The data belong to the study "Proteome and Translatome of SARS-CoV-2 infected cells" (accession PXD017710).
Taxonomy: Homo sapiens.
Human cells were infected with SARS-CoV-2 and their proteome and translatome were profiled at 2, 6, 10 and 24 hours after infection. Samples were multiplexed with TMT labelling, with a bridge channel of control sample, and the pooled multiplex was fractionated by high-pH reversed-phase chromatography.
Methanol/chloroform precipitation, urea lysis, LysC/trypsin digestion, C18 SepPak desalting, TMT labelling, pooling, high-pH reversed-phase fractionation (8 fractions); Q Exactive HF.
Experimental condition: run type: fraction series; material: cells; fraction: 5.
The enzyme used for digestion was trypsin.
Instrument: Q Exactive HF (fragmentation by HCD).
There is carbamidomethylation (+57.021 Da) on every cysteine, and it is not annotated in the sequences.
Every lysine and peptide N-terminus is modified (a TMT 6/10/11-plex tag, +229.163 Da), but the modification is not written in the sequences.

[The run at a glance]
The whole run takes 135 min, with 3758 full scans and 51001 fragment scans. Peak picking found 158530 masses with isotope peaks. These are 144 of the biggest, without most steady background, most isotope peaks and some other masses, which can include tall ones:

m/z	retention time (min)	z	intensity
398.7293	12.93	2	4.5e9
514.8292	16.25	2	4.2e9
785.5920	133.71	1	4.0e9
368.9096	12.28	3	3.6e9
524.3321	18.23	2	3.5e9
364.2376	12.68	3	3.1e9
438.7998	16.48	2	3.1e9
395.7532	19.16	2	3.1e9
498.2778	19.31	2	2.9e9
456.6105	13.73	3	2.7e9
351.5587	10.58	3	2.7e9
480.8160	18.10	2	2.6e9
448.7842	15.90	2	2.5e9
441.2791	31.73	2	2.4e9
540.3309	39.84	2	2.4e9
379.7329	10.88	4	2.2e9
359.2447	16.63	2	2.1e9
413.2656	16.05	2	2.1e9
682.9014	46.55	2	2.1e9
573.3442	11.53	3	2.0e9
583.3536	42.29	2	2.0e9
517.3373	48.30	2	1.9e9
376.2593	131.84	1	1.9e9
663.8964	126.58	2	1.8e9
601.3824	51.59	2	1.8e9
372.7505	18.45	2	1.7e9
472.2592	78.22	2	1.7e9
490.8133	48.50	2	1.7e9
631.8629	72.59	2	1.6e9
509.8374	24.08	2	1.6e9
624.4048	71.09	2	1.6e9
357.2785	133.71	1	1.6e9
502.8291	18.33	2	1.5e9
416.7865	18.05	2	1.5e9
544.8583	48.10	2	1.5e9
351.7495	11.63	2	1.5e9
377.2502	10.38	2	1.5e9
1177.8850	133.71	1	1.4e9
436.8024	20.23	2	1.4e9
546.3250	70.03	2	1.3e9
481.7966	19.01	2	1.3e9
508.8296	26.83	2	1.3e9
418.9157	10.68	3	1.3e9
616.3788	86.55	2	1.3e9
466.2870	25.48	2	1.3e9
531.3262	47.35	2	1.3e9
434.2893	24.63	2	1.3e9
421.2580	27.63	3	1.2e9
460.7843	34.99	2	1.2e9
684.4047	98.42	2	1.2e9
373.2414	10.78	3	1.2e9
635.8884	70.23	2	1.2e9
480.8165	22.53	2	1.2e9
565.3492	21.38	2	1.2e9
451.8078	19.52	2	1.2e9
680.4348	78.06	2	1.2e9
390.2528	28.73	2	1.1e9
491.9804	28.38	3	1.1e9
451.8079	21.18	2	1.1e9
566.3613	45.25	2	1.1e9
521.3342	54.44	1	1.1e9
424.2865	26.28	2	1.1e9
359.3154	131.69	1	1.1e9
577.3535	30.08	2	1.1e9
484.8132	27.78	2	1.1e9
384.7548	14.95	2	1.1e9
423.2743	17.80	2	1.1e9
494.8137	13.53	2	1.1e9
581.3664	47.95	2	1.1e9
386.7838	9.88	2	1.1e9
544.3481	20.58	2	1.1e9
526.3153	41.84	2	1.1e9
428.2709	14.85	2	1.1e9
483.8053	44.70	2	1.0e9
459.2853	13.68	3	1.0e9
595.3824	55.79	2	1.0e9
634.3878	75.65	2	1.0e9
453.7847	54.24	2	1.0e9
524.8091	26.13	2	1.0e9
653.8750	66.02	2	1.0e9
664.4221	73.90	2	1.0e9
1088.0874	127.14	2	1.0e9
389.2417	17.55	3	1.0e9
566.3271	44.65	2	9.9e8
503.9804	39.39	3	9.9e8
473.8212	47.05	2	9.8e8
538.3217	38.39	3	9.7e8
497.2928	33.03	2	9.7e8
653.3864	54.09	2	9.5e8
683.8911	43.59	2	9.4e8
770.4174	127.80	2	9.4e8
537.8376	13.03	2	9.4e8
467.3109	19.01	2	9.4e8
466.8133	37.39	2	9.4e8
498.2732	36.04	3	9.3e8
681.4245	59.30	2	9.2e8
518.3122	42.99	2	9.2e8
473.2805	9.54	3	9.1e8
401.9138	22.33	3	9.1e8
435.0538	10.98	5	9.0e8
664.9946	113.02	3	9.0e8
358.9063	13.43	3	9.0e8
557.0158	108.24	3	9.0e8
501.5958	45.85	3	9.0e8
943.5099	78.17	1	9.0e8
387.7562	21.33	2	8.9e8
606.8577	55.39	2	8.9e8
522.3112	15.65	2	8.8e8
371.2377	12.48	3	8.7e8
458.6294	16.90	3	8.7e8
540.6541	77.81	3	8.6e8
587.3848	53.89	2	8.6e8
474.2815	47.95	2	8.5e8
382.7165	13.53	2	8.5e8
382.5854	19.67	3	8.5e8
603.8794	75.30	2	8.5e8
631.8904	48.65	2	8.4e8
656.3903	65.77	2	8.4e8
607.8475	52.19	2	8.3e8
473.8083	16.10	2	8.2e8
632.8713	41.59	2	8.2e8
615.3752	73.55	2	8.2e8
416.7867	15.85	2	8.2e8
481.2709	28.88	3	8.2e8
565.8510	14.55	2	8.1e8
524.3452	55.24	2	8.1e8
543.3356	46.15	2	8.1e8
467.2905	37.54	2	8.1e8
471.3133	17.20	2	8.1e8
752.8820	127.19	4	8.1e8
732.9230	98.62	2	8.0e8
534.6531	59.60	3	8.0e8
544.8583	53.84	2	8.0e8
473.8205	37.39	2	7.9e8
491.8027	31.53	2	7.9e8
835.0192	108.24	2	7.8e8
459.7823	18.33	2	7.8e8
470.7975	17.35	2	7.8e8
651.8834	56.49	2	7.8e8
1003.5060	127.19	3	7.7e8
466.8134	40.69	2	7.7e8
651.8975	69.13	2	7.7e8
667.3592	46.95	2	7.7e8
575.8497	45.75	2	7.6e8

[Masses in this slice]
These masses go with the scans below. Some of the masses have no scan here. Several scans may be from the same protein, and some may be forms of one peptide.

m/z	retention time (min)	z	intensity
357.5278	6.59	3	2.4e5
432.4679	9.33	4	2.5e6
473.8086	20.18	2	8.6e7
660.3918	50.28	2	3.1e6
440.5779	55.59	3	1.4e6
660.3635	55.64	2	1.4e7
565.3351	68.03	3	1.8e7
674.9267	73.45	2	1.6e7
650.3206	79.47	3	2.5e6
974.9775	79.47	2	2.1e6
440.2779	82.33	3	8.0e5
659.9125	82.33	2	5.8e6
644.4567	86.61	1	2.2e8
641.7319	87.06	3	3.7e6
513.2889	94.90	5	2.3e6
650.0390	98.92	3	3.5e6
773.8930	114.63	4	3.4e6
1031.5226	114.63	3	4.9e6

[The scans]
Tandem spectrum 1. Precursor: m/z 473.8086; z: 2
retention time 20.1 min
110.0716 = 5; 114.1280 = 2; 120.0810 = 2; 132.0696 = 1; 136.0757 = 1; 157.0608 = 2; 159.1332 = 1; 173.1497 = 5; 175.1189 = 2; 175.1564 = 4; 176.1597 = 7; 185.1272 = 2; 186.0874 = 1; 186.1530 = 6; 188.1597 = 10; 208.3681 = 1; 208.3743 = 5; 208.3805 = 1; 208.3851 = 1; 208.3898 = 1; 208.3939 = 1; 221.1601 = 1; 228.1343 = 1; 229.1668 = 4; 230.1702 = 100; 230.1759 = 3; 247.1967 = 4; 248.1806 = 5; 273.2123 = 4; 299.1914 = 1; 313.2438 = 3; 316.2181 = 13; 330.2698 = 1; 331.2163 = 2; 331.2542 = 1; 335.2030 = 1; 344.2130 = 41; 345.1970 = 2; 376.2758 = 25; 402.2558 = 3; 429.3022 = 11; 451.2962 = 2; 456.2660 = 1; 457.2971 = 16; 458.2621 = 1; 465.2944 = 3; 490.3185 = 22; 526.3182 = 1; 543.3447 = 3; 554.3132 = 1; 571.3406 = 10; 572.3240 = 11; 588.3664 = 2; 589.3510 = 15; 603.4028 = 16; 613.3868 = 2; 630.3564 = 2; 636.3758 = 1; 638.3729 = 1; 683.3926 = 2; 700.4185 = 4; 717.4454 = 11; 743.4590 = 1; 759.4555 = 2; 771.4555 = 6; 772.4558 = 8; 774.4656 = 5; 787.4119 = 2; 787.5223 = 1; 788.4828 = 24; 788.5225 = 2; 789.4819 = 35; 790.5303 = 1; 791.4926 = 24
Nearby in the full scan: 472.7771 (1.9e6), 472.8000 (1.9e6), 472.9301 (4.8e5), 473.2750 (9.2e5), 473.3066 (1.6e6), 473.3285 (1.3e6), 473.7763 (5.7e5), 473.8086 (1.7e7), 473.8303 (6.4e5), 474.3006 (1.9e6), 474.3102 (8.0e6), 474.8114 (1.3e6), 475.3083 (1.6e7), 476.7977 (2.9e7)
Peptide: none found

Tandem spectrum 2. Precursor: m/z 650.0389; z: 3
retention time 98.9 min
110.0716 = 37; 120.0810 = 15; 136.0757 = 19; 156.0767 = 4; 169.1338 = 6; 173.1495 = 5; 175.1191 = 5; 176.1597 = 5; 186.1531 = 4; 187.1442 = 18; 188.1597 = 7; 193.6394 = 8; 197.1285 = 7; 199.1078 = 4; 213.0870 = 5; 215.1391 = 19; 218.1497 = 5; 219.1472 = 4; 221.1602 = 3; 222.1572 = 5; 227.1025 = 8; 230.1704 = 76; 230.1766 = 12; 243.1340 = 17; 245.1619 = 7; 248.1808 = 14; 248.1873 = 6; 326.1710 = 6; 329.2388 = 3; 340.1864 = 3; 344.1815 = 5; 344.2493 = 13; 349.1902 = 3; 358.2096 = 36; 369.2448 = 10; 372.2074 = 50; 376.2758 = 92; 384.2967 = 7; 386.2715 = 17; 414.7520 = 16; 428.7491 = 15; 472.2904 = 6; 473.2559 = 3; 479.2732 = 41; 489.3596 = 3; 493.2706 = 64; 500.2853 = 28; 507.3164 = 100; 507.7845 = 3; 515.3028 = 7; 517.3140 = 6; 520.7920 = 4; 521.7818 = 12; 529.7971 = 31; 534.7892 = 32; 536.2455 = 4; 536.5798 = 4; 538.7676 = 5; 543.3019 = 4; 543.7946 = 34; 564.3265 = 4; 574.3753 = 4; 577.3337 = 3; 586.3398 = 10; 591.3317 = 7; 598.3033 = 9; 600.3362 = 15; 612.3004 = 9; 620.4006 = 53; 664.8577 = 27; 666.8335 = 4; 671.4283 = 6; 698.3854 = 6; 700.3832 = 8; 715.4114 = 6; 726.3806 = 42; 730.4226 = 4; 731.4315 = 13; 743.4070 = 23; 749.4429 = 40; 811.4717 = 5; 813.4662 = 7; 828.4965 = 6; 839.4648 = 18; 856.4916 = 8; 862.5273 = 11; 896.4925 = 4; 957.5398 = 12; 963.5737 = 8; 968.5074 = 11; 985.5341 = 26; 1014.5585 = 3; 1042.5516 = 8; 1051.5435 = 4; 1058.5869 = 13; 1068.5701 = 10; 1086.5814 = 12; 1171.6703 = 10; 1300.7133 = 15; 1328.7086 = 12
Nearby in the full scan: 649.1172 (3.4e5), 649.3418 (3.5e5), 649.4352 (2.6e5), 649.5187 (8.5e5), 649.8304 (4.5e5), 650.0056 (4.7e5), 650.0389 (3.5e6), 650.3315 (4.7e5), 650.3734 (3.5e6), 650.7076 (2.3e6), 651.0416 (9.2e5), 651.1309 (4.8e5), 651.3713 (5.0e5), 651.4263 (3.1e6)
Peptide: RMPELETLEIMK, confident, 99%
Explained peaks: 507.3164 y2 | 376.2758 y1 | 230.1704 whole tag | 493.2706 b6^2+ | 620.4006 y3 | 372.2074 b4^2+ | 726.3806 b4-NH3 | 749.4429 y4 | 543.7946 b7^2+ | 534.7892 b7-H2O^2+ | 500.2853 b2-NH3 | 664.8577 b9^2+ | 985.5341 b6 | 743.4070 b4 | 215.1391 internal TL | 839.4648 b5-NH3 | 187.1442 internal TL-CO | 386.2715 b1 | 243.1340 internal EL | 1300.7133 a9 | 600.3362 b8^2+ | 428.7491 b5^2+ | 731.4315 y4-H2O | 1058.5869 a7 | 957.5398 a6 | 1328.7086 b9 | 1086.5814 b7 | 862.5273 y5 | 968.5074 b6-NH3 | 1068.5701 b7-H2O | 963.5737 y6 | 227.1025 internal PE | 856.4916 b5 | 193.6394 b1^2+ | 197.1285 internal TL-H2O | 591.3317 b8-H2O^2+ | 517.3140 b2 | 715.4114 a4 | 326.1710 internal LET-H2O | 828.4965 a5 | 344.1815 internal LET | 199.1078 internal PE-CO | 340.1864 internal PEL

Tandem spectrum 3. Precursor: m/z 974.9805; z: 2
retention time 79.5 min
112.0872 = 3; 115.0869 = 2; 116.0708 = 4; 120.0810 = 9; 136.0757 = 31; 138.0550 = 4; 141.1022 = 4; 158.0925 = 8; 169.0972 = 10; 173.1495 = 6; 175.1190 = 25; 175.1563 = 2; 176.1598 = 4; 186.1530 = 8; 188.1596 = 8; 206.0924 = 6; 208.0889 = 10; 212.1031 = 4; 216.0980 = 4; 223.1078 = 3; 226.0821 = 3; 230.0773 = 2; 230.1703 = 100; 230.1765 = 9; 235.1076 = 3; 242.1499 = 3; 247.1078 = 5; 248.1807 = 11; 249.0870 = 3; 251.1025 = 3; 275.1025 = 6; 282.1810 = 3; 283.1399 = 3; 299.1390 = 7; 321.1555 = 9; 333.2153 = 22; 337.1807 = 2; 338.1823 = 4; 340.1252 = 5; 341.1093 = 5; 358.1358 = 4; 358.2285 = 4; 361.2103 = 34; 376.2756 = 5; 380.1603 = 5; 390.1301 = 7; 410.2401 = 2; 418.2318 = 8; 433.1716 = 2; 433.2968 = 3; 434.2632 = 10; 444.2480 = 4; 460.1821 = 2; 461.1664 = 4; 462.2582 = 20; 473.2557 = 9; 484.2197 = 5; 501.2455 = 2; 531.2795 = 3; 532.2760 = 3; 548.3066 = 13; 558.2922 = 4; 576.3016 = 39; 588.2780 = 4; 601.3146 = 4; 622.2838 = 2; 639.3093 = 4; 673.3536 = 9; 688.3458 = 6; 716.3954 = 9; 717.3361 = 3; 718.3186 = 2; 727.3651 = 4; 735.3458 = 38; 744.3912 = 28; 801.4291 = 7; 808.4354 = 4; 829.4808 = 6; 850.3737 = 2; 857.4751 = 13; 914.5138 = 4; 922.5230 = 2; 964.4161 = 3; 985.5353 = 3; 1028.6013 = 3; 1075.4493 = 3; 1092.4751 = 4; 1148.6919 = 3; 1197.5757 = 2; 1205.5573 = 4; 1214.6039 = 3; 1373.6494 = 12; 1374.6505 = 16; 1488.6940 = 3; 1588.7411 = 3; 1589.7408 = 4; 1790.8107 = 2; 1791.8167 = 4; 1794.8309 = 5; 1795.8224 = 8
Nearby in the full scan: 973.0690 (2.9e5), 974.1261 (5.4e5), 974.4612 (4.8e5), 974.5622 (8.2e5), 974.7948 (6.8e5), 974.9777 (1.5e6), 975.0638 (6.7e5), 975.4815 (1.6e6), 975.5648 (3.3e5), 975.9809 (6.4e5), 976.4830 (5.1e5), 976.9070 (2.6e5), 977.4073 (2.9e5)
Peptide: MTNPAIQNDFSYYR, confident, 99%
Explained peaks: 230.1703 whole tag | 576.3016 b3 | 735.3458 y5 | 361.2103 b1 | 136.0757 Imm-Y | 744.3912 b5 | 175.1190 y1 | 333.2153 a1 | 462.2582 b2 | 1374.6505 y11 isotope | 548.3066 a3 | 857.4751 b6 | 1373.6494 y11 | 169.0972 internal PA | 434.2632 a2 | 716.3954 a5 | 120.0810 Imm-F | 321.1555 y2-NH3 | 673.3536 b4 | 158.0925 y1-NH3 | 829.4808 a6 | 484.2197 y3-NH3 | 1205.5573 y9 | 338.1823 y2 | 212.1031 internal NP | 588.2780 y4 | 216.0980 internal TN | 358.1358 internal QND | 1589.7408 y13 isotope | 141.1022 internal PA-CO | 639.3093 internal PAIQND | 1092.4751 y8 | 558.2922 b3-H2O | 444.2480 b2-H2O | 727.3651 b5-NH3 | 717.3361 y5-H2O | 964.4161 y7 | 283.1399 internal NPA | 1588.7411 y13 | 235.1076 internal FS | 242.1499 internal IQ | 112.0872 Imm-R-NH3 | 223.1078 internal SY-CO | 251.1025 internal SY | 282.1810 internal PAI | 1075.4493 y8-NH3 | 985.5353 b7 | 1214.6039 b9 | 230.0773 internal ND | 410.2401 internal PAIQ | 718.3186 y5-NH3 | 850.3737 y6 | 501.2455 y3 | 1197.5757 b9-NH3

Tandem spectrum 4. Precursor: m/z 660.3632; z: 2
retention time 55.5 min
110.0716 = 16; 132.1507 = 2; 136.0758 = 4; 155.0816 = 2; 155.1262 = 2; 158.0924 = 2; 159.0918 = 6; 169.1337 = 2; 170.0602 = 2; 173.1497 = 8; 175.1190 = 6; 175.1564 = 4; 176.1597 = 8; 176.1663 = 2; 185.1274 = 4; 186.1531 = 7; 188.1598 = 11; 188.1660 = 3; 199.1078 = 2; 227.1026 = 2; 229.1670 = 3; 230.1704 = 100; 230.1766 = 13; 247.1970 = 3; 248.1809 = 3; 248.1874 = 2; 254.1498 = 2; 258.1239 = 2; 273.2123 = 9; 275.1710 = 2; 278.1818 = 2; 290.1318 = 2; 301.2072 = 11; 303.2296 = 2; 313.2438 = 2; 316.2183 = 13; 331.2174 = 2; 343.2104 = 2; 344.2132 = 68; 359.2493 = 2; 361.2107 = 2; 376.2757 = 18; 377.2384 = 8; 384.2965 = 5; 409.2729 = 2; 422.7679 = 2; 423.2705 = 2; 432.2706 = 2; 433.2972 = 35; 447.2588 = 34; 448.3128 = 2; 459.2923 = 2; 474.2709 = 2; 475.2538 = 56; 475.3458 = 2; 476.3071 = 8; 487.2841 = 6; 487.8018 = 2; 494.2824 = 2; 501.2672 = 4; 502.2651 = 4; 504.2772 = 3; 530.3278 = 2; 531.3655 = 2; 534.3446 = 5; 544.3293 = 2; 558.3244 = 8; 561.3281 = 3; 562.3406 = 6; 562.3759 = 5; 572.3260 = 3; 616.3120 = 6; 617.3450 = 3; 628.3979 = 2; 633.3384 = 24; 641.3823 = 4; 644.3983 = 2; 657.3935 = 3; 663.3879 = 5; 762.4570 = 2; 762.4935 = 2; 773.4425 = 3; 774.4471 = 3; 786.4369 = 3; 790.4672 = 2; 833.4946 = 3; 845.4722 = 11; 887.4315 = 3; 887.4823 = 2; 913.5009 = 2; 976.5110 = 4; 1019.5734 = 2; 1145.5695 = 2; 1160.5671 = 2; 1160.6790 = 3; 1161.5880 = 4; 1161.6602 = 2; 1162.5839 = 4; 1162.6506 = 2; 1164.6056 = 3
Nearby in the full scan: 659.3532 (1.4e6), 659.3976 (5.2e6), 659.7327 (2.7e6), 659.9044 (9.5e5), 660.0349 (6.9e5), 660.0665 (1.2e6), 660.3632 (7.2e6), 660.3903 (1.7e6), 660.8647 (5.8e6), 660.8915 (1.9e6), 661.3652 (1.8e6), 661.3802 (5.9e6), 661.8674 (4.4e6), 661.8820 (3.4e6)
Peptide: NMWPEGK, fairly confident, 90%
Explained peaks: 230.1704 whole tag | 344.2132 b1 | 475.2538 b2 | 433.2972 y2 | 447.2588 a2 | 633.3384 a3 | 376.2757 y1 | 316.2183 a1 | 845.4722 y5 | 562.3406 y3 | 159.0918 Imm-W | 976.5110 y6 | 641.3823 y4-H2O | 887.4315 b5 | 199.1078 internal PE-CO | 227.1026 internal PE | 359.2493 y1-NH3 | 544.3293 y3-H2O

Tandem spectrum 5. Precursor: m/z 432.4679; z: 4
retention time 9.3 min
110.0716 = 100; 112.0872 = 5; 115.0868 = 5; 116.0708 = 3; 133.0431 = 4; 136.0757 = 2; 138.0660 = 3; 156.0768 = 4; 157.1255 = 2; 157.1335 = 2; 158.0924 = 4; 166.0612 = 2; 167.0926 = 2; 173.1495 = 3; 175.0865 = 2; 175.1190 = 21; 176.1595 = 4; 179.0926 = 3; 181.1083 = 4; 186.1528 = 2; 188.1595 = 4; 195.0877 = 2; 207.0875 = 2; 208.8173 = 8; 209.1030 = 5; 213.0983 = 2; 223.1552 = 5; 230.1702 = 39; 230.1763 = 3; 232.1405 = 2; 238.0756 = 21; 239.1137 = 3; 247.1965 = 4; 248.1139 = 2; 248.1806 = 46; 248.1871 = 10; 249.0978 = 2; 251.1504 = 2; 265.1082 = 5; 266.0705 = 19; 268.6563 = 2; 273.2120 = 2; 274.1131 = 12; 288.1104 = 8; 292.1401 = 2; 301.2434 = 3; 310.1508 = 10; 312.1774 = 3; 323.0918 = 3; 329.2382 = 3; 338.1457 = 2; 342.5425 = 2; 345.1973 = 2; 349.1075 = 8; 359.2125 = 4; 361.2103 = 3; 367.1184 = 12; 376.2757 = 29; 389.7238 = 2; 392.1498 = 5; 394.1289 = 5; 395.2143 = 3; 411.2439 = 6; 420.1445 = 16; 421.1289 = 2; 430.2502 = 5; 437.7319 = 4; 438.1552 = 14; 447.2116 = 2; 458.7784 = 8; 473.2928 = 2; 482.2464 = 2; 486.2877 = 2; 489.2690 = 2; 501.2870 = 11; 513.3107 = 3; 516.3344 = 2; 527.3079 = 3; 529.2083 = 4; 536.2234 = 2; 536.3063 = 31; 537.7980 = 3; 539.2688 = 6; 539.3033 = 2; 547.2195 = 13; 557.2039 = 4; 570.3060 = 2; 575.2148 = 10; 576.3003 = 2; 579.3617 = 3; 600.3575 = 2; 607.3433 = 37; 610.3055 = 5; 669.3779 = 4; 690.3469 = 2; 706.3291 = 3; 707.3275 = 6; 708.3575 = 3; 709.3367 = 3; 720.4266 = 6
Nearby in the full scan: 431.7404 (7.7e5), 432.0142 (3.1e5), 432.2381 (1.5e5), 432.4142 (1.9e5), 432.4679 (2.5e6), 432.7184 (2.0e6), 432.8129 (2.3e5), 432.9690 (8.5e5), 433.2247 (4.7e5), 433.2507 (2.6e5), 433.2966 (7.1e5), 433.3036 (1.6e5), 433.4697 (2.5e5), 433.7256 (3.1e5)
Peptide: no reliable match

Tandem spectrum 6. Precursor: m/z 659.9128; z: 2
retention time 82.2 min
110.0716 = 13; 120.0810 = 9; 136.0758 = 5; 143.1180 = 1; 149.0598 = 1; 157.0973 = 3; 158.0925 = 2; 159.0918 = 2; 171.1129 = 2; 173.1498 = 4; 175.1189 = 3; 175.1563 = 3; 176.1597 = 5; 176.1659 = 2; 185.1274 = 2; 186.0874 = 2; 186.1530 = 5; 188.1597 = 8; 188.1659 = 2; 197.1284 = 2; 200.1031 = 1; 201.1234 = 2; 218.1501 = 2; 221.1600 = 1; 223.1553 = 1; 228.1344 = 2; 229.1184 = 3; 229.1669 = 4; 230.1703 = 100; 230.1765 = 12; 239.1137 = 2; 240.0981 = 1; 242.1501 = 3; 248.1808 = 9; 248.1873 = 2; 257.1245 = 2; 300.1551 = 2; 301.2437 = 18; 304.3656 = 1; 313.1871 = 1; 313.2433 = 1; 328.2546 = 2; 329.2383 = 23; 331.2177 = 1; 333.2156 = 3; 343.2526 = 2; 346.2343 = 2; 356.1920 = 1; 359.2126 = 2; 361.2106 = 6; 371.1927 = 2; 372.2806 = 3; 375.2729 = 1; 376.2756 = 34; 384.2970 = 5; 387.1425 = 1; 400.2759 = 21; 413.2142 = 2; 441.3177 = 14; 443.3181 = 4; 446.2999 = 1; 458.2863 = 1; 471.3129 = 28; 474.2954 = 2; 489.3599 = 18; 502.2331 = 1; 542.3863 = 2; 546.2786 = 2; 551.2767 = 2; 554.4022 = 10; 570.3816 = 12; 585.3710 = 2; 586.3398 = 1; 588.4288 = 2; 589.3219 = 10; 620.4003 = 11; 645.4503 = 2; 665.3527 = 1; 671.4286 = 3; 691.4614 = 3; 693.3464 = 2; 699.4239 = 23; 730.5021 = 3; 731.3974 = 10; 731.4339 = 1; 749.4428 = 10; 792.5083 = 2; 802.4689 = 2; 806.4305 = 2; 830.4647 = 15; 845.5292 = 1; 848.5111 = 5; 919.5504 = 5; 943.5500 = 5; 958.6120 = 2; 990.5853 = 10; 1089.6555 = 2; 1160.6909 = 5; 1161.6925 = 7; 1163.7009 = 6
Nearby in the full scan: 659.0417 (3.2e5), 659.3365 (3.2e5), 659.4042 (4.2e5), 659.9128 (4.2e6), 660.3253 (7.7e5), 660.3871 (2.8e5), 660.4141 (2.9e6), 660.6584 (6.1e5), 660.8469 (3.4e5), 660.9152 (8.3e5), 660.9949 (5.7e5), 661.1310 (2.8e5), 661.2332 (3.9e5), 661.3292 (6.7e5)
Peptide: VAAVEMLK, confident, 99%
Explained peaks: 230.1703 whole tag | 376.2756 y1 | 471.3129 b3 | 329.2383 b1 | 699.4239 b5 | 400.2759 b2 | 489.3599 y2 | 301.2437 a1 | 830.4647 b6 | 570.3816 b4 | 620.4003 y3 | 749.4428 y4 | 990.5853 y7 | 919.5504 y6 | 848.5111 y5 | 943.5500 b7 | 443.3181 a3 | 372.2806 a2 | 671.4286 a5 | 229.1184 internal VE | 242.1501 internal AAV | 542.3863 a4 | 802.4689 a6 | 371.1927 internal AAVE | 300.1551 internal AVE | 171.1129 internal AV | 201.1234 internal VE-CO | 143.1180 internal AV-CO | 731.4339 y4-H2O

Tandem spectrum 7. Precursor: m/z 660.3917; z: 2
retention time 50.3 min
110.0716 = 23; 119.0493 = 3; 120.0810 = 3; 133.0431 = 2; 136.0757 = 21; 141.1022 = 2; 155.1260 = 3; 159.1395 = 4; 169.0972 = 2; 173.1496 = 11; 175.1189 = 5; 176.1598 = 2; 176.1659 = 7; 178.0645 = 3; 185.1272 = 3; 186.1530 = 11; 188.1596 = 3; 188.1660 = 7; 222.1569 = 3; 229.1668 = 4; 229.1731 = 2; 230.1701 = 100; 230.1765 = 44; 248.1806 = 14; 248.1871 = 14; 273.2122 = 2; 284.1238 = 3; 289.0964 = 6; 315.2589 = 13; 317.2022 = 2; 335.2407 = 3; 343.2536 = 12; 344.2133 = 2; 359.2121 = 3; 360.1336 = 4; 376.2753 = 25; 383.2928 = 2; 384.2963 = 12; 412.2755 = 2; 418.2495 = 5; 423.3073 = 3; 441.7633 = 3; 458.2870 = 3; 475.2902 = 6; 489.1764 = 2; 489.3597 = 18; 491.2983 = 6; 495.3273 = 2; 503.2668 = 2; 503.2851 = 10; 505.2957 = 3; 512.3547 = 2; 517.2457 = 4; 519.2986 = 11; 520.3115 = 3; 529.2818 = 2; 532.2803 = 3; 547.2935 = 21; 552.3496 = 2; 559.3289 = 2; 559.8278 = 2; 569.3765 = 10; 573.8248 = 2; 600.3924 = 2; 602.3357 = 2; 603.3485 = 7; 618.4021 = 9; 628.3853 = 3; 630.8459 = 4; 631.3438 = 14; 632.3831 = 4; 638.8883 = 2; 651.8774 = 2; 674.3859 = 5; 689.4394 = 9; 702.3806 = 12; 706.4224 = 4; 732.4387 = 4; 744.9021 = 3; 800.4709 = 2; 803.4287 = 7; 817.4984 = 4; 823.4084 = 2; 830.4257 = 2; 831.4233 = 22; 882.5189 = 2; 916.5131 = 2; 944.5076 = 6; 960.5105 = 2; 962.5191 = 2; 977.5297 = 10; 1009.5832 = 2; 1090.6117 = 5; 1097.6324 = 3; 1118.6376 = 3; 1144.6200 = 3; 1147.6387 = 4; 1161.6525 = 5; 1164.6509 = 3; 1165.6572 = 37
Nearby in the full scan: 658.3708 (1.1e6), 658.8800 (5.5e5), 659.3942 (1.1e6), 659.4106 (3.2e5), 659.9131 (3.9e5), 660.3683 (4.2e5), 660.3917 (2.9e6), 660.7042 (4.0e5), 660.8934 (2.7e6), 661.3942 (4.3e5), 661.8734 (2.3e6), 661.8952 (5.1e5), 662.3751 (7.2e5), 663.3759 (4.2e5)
Peptide: LCQAELK, confident, 99%
Explained peaks: 230.1701 whole tag | 376.2753 y1 | 831.4233 b5 | 489.3597 y2 | 631.3438 b3 | 315.2589 a1 | 702.3806 b4 | 343.2536 b1 | 503.2851 b2 | 977.5297 y6 | 689.4394 y4 | 618.4021 y3 | 803.4287 a5 | 603.3485 a3 | 944.5076 b6 | 475.2902 a2 | 674.3859 a4 | 817.4984 y5 | 360.1336 internal CQA | 133.0431 Imm-C(cam) | 600.3924 y3-H2O | 489.1764 internal CQAE | 651.8774 precursor-NH3^2+ | 800.4709 y5-NH3 | 960.5105 y6-NH3 | 916.5131 a6

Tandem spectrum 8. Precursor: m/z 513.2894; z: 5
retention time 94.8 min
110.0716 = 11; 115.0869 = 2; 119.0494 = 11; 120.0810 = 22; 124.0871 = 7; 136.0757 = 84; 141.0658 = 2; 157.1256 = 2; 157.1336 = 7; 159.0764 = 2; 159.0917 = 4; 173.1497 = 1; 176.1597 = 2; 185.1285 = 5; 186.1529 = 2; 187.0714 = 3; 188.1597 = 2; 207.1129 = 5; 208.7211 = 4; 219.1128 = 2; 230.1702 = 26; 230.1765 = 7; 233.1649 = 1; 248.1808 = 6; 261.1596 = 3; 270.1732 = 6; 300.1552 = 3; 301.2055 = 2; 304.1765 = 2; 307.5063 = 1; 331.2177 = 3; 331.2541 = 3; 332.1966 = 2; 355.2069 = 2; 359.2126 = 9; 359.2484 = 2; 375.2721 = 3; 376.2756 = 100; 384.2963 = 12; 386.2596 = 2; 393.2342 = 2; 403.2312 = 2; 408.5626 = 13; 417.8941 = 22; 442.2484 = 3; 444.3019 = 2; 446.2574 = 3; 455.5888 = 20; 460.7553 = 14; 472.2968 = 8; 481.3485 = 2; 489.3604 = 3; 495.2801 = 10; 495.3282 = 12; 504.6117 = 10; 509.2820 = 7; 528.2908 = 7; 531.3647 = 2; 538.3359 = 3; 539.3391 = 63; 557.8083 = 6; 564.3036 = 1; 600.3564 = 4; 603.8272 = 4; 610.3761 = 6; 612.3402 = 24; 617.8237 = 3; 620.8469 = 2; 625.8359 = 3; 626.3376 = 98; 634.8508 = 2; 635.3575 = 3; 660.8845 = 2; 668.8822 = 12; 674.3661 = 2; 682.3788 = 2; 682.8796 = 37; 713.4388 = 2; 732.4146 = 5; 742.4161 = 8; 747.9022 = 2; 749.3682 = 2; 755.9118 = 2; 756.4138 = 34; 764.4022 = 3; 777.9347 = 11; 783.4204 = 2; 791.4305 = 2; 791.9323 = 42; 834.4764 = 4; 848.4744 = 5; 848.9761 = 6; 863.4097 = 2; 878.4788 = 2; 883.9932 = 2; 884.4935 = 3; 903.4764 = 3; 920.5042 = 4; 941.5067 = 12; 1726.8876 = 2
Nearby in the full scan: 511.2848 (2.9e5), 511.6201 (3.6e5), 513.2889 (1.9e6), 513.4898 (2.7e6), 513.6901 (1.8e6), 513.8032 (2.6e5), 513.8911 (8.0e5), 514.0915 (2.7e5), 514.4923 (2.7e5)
Peptide: ELYERPPHLFAIADAAYK, confident, 99%
Explained peaks: 376.2756 y1 | 626.3376 b8^2+ | 136.0757 Imm-Y | 539.3391 y2 | 791.9323 b11^2+ | 682.8796 b9^2+ | 756.4138 b10^2+ | 230.1702 whole tag | 120.0810 Imm-F | 417.8941 b8^3+ | 455.5888 b9^3+ | 460.7553 b5^2+ | 941.5067 b14^2+ | 110.0716 Imm-H | 504.6117 b10^3+ | 359.2126 b1 | 472.2968 b2 | 528.2908 b11^3+ | 509.2820 b6^2+ | 157.1336 internal AI-CO | 610.3761 y3 | 557.8083 b7^2+ | 270.1732 y2^2+ | 848.9761 b12^2+ isotope | 848.4744 b12^2+ | 185.1285 internal AI | 920.5042 b5 | 635.3575 b3 | 903.4764 b5-NH3 | 261.1596 internal LF | 331.2177 a1 | 884.4935 b13^2+ isotope | 187.0714 internal AD | 300.1552 internal IAD | 764.4022 b4 | 617.8237 b8-NH3^2+ | 359.2484 y1-NH3 | 783.4204 b11-NH3^2+ | 883.9932 b13^2+ | 159.0764 internal AD-CO | 674.3661 b9-NH3^2+ | 747.9022 b10-NH3^2+ | 444.3019 a2 | 403.2312 internal FAIA | 219.1128 internal FA | 332.1966 internal LFA | 233.1649 internal LF-CO

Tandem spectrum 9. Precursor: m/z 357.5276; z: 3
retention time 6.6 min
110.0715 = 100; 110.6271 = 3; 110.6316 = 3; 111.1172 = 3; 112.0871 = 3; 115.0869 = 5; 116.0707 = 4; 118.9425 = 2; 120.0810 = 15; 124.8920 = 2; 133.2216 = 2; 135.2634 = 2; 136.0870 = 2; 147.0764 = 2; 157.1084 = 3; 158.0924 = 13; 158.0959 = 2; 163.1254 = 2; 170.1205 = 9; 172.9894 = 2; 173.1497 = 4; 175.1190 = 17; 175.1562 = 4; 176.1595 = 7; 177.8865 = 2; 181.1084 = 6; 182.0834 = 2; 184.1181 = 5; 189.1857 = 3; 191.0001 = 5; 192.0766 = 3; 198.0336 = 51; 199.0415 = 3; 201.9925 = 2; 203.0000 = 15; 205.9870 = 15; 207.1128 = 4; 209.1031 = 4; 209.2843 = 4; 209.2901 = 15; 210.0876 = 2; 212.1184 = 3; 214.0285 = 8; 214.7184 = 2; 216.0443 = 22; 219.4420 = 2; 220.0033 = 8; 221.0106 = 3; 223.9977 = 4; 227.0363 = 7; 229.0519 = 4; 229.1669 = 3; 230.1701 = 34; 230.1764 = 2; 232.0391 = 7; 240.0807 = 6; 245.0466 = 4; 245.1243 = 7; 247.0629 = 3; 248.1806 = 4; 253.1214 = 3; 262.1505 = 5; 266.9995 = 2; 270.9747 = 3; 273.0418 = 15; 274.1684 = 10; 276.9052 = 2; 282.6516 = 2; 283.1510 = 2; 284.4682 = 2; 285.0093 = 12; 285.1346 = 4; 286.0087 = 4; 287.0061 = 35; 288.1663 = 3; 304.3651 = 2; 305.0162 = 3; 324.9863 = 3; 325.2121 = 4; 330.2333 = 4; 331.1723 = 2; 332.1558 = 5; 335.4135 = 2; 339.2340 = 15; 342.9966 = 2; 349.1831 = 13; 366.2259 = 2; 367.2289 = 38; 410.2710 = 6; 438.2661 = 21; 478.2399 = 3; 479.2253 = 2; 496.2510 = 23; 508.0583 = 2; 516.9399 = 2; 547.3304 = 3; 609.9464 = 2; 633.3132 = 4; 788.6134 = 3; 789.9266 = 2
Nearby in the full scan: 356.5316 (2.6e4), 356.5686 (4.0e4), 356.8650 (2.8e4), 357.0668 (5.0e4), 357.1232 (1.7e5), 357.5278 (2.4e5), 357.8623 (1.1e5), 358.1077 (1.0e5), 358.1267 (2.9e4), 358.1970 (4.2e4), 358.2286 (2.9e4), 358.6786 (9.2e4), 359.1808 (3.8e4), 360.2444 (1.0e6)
Peptide: HAHFSSR, confident, 99%
Explained peaks: 110.0715 Imm-H | 367.2289 b1 | 230.1701 whole tag | 496.2510 y4 | 438.2661 b2 | 175.1190 y1 | 120.0810 Imm-F | 339.2340 a1 | 158.0924 y1-NH3 | 349.1831 y3 | 245.1243 y2-NH3 | 410.2710 a2 | 332.1558 y3-NH3 | 184.1181 b1^2+ | 262.1505 y2 | 633.3132 y5 | 112.0871 Imm-R-NH3 | 478.2399 y4-H2O | 547.3304 a3 | 157.1084 y1-H2O | 288.1663 b3^2+ | 479.2253 y4-NH3 | 331.1723 y3-H2O

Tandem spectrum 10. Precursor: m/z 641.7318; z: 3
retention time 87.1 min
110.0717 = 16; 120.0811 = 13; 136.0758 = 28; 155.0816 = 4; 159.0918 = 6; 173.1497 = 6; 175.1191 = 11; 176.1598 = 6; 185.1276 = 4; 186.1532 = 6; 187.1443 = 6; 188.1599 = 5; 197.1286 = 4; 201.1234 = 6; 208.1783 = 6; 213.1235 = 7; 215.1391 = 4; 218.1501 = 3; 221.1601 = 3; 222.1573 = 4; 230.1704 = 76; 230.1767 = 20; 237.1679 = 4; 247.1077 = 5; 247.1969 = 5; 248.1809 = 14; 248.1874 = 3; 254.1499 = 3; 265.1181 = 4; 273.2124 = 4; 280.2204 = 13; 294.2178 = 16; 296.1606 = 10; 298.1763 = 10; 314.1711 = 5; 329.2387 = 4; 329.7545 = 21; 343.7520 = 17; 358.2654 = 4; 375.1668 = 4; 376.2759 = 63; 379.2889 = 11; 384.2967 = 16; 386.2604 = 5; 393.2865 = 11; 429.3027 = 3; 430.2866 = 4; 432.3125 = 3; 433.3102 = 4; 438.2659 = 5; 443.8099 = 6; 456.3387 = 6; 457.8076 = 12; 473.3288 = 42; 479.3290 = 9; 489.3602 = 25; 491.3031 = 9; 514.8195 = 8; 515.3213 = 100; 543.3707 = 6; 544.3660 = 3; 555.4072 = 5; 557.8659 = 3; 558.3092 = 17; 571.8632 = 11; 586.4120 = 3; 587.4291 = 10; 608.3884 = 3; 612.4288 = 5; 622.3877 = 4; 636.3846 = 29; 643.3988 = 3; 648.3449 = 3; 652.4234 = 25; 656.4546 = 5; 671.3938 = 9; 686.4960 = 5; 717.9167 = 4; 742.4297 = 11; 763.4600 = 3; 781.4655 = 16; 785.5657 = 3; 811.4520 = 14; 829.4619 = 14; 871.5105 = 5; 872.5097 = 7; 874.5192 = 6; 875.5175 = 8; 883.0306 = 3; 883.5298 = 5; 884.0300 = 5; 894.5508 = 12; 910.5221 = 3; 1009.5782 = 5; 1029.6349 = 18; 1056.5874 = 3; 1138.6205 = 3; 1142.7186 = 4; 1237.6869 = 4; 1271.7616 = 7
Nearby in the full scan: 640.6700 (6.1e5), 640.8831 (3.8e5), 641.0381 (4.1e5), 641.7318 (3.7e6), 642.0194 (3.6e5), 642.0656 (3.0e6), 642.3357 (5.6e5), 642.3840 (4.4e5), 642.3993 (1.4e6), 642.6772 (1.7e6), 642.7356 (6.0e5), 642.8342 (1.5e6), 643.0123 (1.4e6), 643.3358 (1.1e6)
Peptide: KVVEDIEYLK, confident, 99%
Explained peaks: 515.3213 b5^2+ | 230.1704 whole tag | 376.2759 y1 | 636.3846 b7^2+ | 136.0758 Imm-Y | 652.4234 y3 | 489.3602 y2 | 1029.6349 b5 | 343.7520 b2^2+ | 781.4655 y4 | 294.2178 b1^2+ | 894.5508 y5 | 457.8076 b4^2+ | 571.8632 b6^2+ | 393.2865 b3^2+ | 587.4291 b1 | 1271.7616 b7 | 1009.5782 y6 | 686.4960 b2 | 358.2654 y1-H2O | 1237.6869 y8 | 717.9167 b8^2+ | 1142.7186 b6 | 763.4600 y4-H2O | 785.5657 b3 | 1138.6205 y7

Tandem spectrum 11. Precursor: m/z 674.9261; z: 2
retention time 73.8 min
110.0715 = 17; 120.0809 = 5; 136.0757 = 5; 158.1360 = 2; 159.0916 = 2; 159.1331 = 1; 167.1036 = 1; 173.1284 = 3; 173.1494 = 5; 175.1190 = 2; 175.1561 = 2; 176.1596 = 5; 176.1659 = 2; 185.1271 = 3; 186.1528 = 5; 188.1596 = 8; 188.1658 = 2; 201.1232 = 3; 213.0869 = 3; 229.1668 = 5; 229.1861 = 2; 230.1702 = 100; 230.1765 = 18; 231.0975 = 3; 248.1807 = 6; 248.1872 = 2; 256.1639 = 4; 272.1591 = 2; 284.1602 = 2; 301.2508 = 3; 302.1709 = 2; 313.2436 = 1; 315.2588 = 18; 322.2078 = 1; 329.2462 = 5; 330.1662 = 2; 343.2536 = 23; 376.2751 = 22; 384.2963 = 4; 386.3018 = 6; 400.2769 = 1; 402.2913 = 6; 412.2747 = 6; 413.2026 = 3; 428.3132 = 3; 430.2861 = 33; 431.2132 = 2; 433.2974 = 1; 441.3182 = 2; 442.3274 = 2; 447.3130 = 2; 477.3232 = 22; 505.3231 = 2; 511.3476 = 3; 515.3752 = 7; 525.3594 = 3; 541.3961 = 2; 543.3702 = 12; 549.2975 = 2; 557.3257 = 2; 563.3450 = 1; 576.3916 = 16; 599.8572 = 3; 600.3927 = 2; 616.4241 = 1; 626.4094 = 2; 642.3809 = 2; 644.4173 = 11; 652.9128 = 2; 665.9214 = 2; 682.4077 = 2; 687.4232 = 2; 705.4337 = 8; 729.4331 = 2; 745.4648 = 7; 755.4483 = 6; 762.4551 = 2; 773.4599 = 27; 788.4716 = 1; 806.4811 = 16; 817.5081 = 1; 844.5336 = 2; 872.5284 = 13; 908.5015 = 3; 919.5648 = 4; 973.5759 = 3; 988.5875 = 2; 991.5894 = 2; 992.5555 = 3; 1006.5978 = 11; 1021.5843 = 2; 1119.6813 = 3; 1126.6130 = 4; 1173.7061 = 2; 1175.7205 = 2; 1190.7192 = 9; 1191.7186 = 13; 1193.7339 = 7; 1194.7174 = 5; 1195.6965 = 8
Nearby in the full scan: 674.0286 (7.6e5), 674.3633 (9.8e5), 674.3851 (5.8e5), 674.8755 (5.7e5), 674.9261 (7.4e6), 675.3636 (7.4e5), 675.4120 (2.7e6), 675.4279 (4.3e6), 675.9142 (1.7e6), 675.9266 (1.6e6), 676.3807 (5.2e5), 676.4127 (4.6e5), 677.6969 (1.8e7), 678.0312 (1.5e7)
Peptide: LSITEVTK, confident, 99%
Explained peaks: 230.1702 whole tag | 430.2861 b2 | 773.4599 b5 | 343.2536 b1 | 477.3232 y2 | 376.2751 y1 | 315.2588 a1 | 806.4811 y5 | 576.3916 y3 | 872.5284 b6 | 543.3702 b3 | 1006.5978 y7 | 644.4173 b4 | 705.4337 y4 | 515.3752 a3 | 745.4648 a5 | 755.4483 b5-H2O | 412.2747 b2-H2O | 402.2913 a2 | 919.5648 y6 | 973.5759 b7 | 201.1232 internal SI | 525.3594 b3-H2O | 231.0975 internal TE | 213.0869 internal TE-H2O | 173.1284 internal SI-CO | 844.5336 a6 | 431.2132 internal SITE | 302.1709 internal SIT | 988.5875 y7-H2O | 687.4232 y4-H2O | 284.1602 internal SIT-H2O | 626.4094 b4-H2O | 330.1662 internal TEV | 665.9214 precursor-H2O^2+ | 788.4716 y5-H2O | 616.4241 a4

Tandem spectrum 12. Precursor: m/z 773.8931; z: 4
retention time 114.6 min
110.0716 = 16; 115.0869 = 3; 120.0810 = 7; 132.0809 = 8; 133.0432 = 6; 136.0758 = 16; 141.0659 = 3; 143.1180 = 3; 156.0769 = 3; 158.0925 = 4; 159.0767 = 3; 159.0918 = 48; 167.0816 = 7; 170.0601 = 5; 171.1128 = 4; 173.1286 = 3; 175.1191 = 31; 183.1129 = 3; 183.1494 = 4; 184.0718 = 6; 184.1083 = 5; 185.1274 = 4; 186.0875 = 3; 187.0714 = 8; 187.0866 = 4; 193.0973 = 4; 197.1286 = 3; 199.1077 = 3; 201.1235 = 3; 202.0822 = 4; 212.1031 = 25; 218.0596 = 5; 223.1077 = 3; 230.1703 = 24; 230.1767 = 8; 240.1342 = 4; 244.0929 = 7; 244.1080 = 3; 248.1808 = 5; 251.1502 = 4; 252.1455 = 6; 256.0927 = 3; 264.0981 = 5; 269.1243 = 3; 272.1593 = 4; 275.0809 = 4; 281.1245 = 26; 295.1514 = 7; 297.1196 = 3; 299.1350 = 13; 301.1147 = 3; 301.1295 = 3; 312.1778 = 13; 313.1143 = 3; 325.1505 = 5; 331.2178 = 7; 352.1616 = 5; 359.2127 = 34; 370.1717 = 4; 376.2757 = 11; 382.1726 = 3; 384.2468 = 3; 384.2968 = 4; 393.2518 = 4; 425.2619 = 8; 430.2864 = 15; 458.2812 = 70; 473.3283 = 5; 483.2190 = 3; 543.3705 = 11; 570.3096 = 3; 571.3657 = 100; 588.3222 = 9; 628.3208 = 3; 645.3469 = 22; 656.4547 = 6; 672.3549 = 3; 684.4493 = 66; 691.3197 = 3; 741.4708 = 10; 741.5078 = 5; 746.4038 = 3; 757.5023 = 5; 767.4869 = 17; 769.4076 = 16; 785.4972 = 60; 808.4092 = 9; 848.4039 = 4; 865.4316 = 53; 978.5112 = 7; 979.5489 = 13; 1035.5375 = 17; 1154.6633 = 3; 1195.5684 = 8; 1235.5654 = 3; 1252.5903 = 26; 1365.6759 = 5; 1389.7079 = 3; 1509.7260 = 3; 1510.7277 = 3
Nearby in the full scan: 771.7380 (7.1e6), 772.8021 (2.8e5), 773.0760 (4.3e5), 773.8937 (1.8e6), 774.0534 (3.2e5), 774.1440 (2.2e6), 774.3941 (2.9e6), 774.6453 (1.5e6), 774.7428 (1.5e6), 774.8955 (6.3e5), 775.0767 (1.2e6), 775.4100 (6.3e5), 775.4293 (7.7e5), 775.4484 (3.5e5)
Peptide: EVIITPNSAWGGEGSLGCGIGYGYLHR, confident, 99%
Explained peaks: 571.3657 b3 | 458.2812 b2 | 684.4493 b4 | 785.4972 b5 | 865.4316 y7 | 159.0918 Imm-W | 359.2127 b1 | 175.1191 y1 | 281.1245 internal PNS-H2O | 1252.5903 y11 | 212.1031 internal PN | 230.1703 whole tag | 645.3469 y5 | 1035.5375 y9 | 767.4869 b5-H2O | 136.0758 Imm-Y | 110.0716 Imm-H | 430.2864 a2 | 312.1778 y2 | 299.1350 internal PNS | 543.3705 a3 | 808.4092 y6 | 588.3222 y4 | 187.0714 internal GE | 425.2619 y3 | 1195.5684 y10 | 978.5112 y8 | 295.1514 y2-NH3 | 331.2178 a1 | 244.0929 internal GGE | 133.0432 Imm-C(cam) | 656.4547 a4 | 184.0718 internal NS-H2O | 184.1083 internal PN-CO | 218.0596 internal GC | 1365.6759 y12 | 757.5023 a5 | 848.4039 y16^2+ | 275.0809 internal GCG | 158.0925 y1-NH3 | 171.1128 internal LG | 251.1502 internal LH | 202.0822 internal NS | 370.1717 internal PNSA | 301.1295 internal WGG | 1510.7277 y14 isotope | 143.1180 internal LG-CO | 173.1286 internal SL-CO | 1509.7260 y14 | 301.1147 internal GGEG | 1235.5654 y11-NH3 | 1154.6633 b9 | 244.1080 internal WG | 628.3208 y5-NH3 | 183.1129 internal SL-H2O | 159.0767 internal SA | 199.1077 internal TP | 201.1235 internal SL | 141.0659 internal SA-H2O

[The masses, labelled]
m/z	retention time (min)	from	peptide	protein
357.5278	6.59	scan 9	HAHFSSR	MYO1D
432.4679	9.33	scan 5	unlabelled	-
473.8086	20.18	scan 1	unlabelled	-
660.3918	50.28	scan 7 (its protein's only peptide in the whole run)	LCQAELK	S100A3 (rests on one peptide)
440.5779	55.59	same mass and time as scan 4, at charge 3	NMWPEGK	MYO1D
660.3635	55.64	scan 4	NMWPEGK	MYO1D
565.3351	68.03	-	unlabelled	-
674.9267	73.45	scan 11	LSITEVTK	MYO1D
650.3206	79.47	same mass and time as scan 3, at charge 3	MTNPAIQNDFSYYR	CYRIB
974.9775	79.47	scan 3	MTNPAIQNDFSYYR	CYRIB
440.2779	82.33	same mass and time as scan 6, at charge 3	VAAVEMLK	MYO1D
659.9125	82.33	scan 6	VAAVEMLK	MYO1D
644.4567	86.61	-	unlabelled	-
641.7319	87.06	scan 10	KVVEDIEYLK	NDUFA10
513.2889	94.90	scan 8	ELYERPPHLFAIADAAYK	MYO1D
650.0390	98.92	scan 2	RMPELETLEIMK	PDPR
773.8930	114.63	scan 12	EVIITPNSAWGGEGSLGCGIGYGYLHR	GORASP2
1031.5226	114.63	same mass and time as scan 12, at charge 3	EVIITPNSAWGGEGSLGCGIGYGYLHR	GORASP2

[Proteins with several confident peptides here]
- Scans 4, 6, 8, 9 and 11: 5 peptides of Unconventional myosin-Id (MYO1D, O94832). These scans cover residues 70-87, 482-488, 545-559 and 804-811 of its 1006 residues.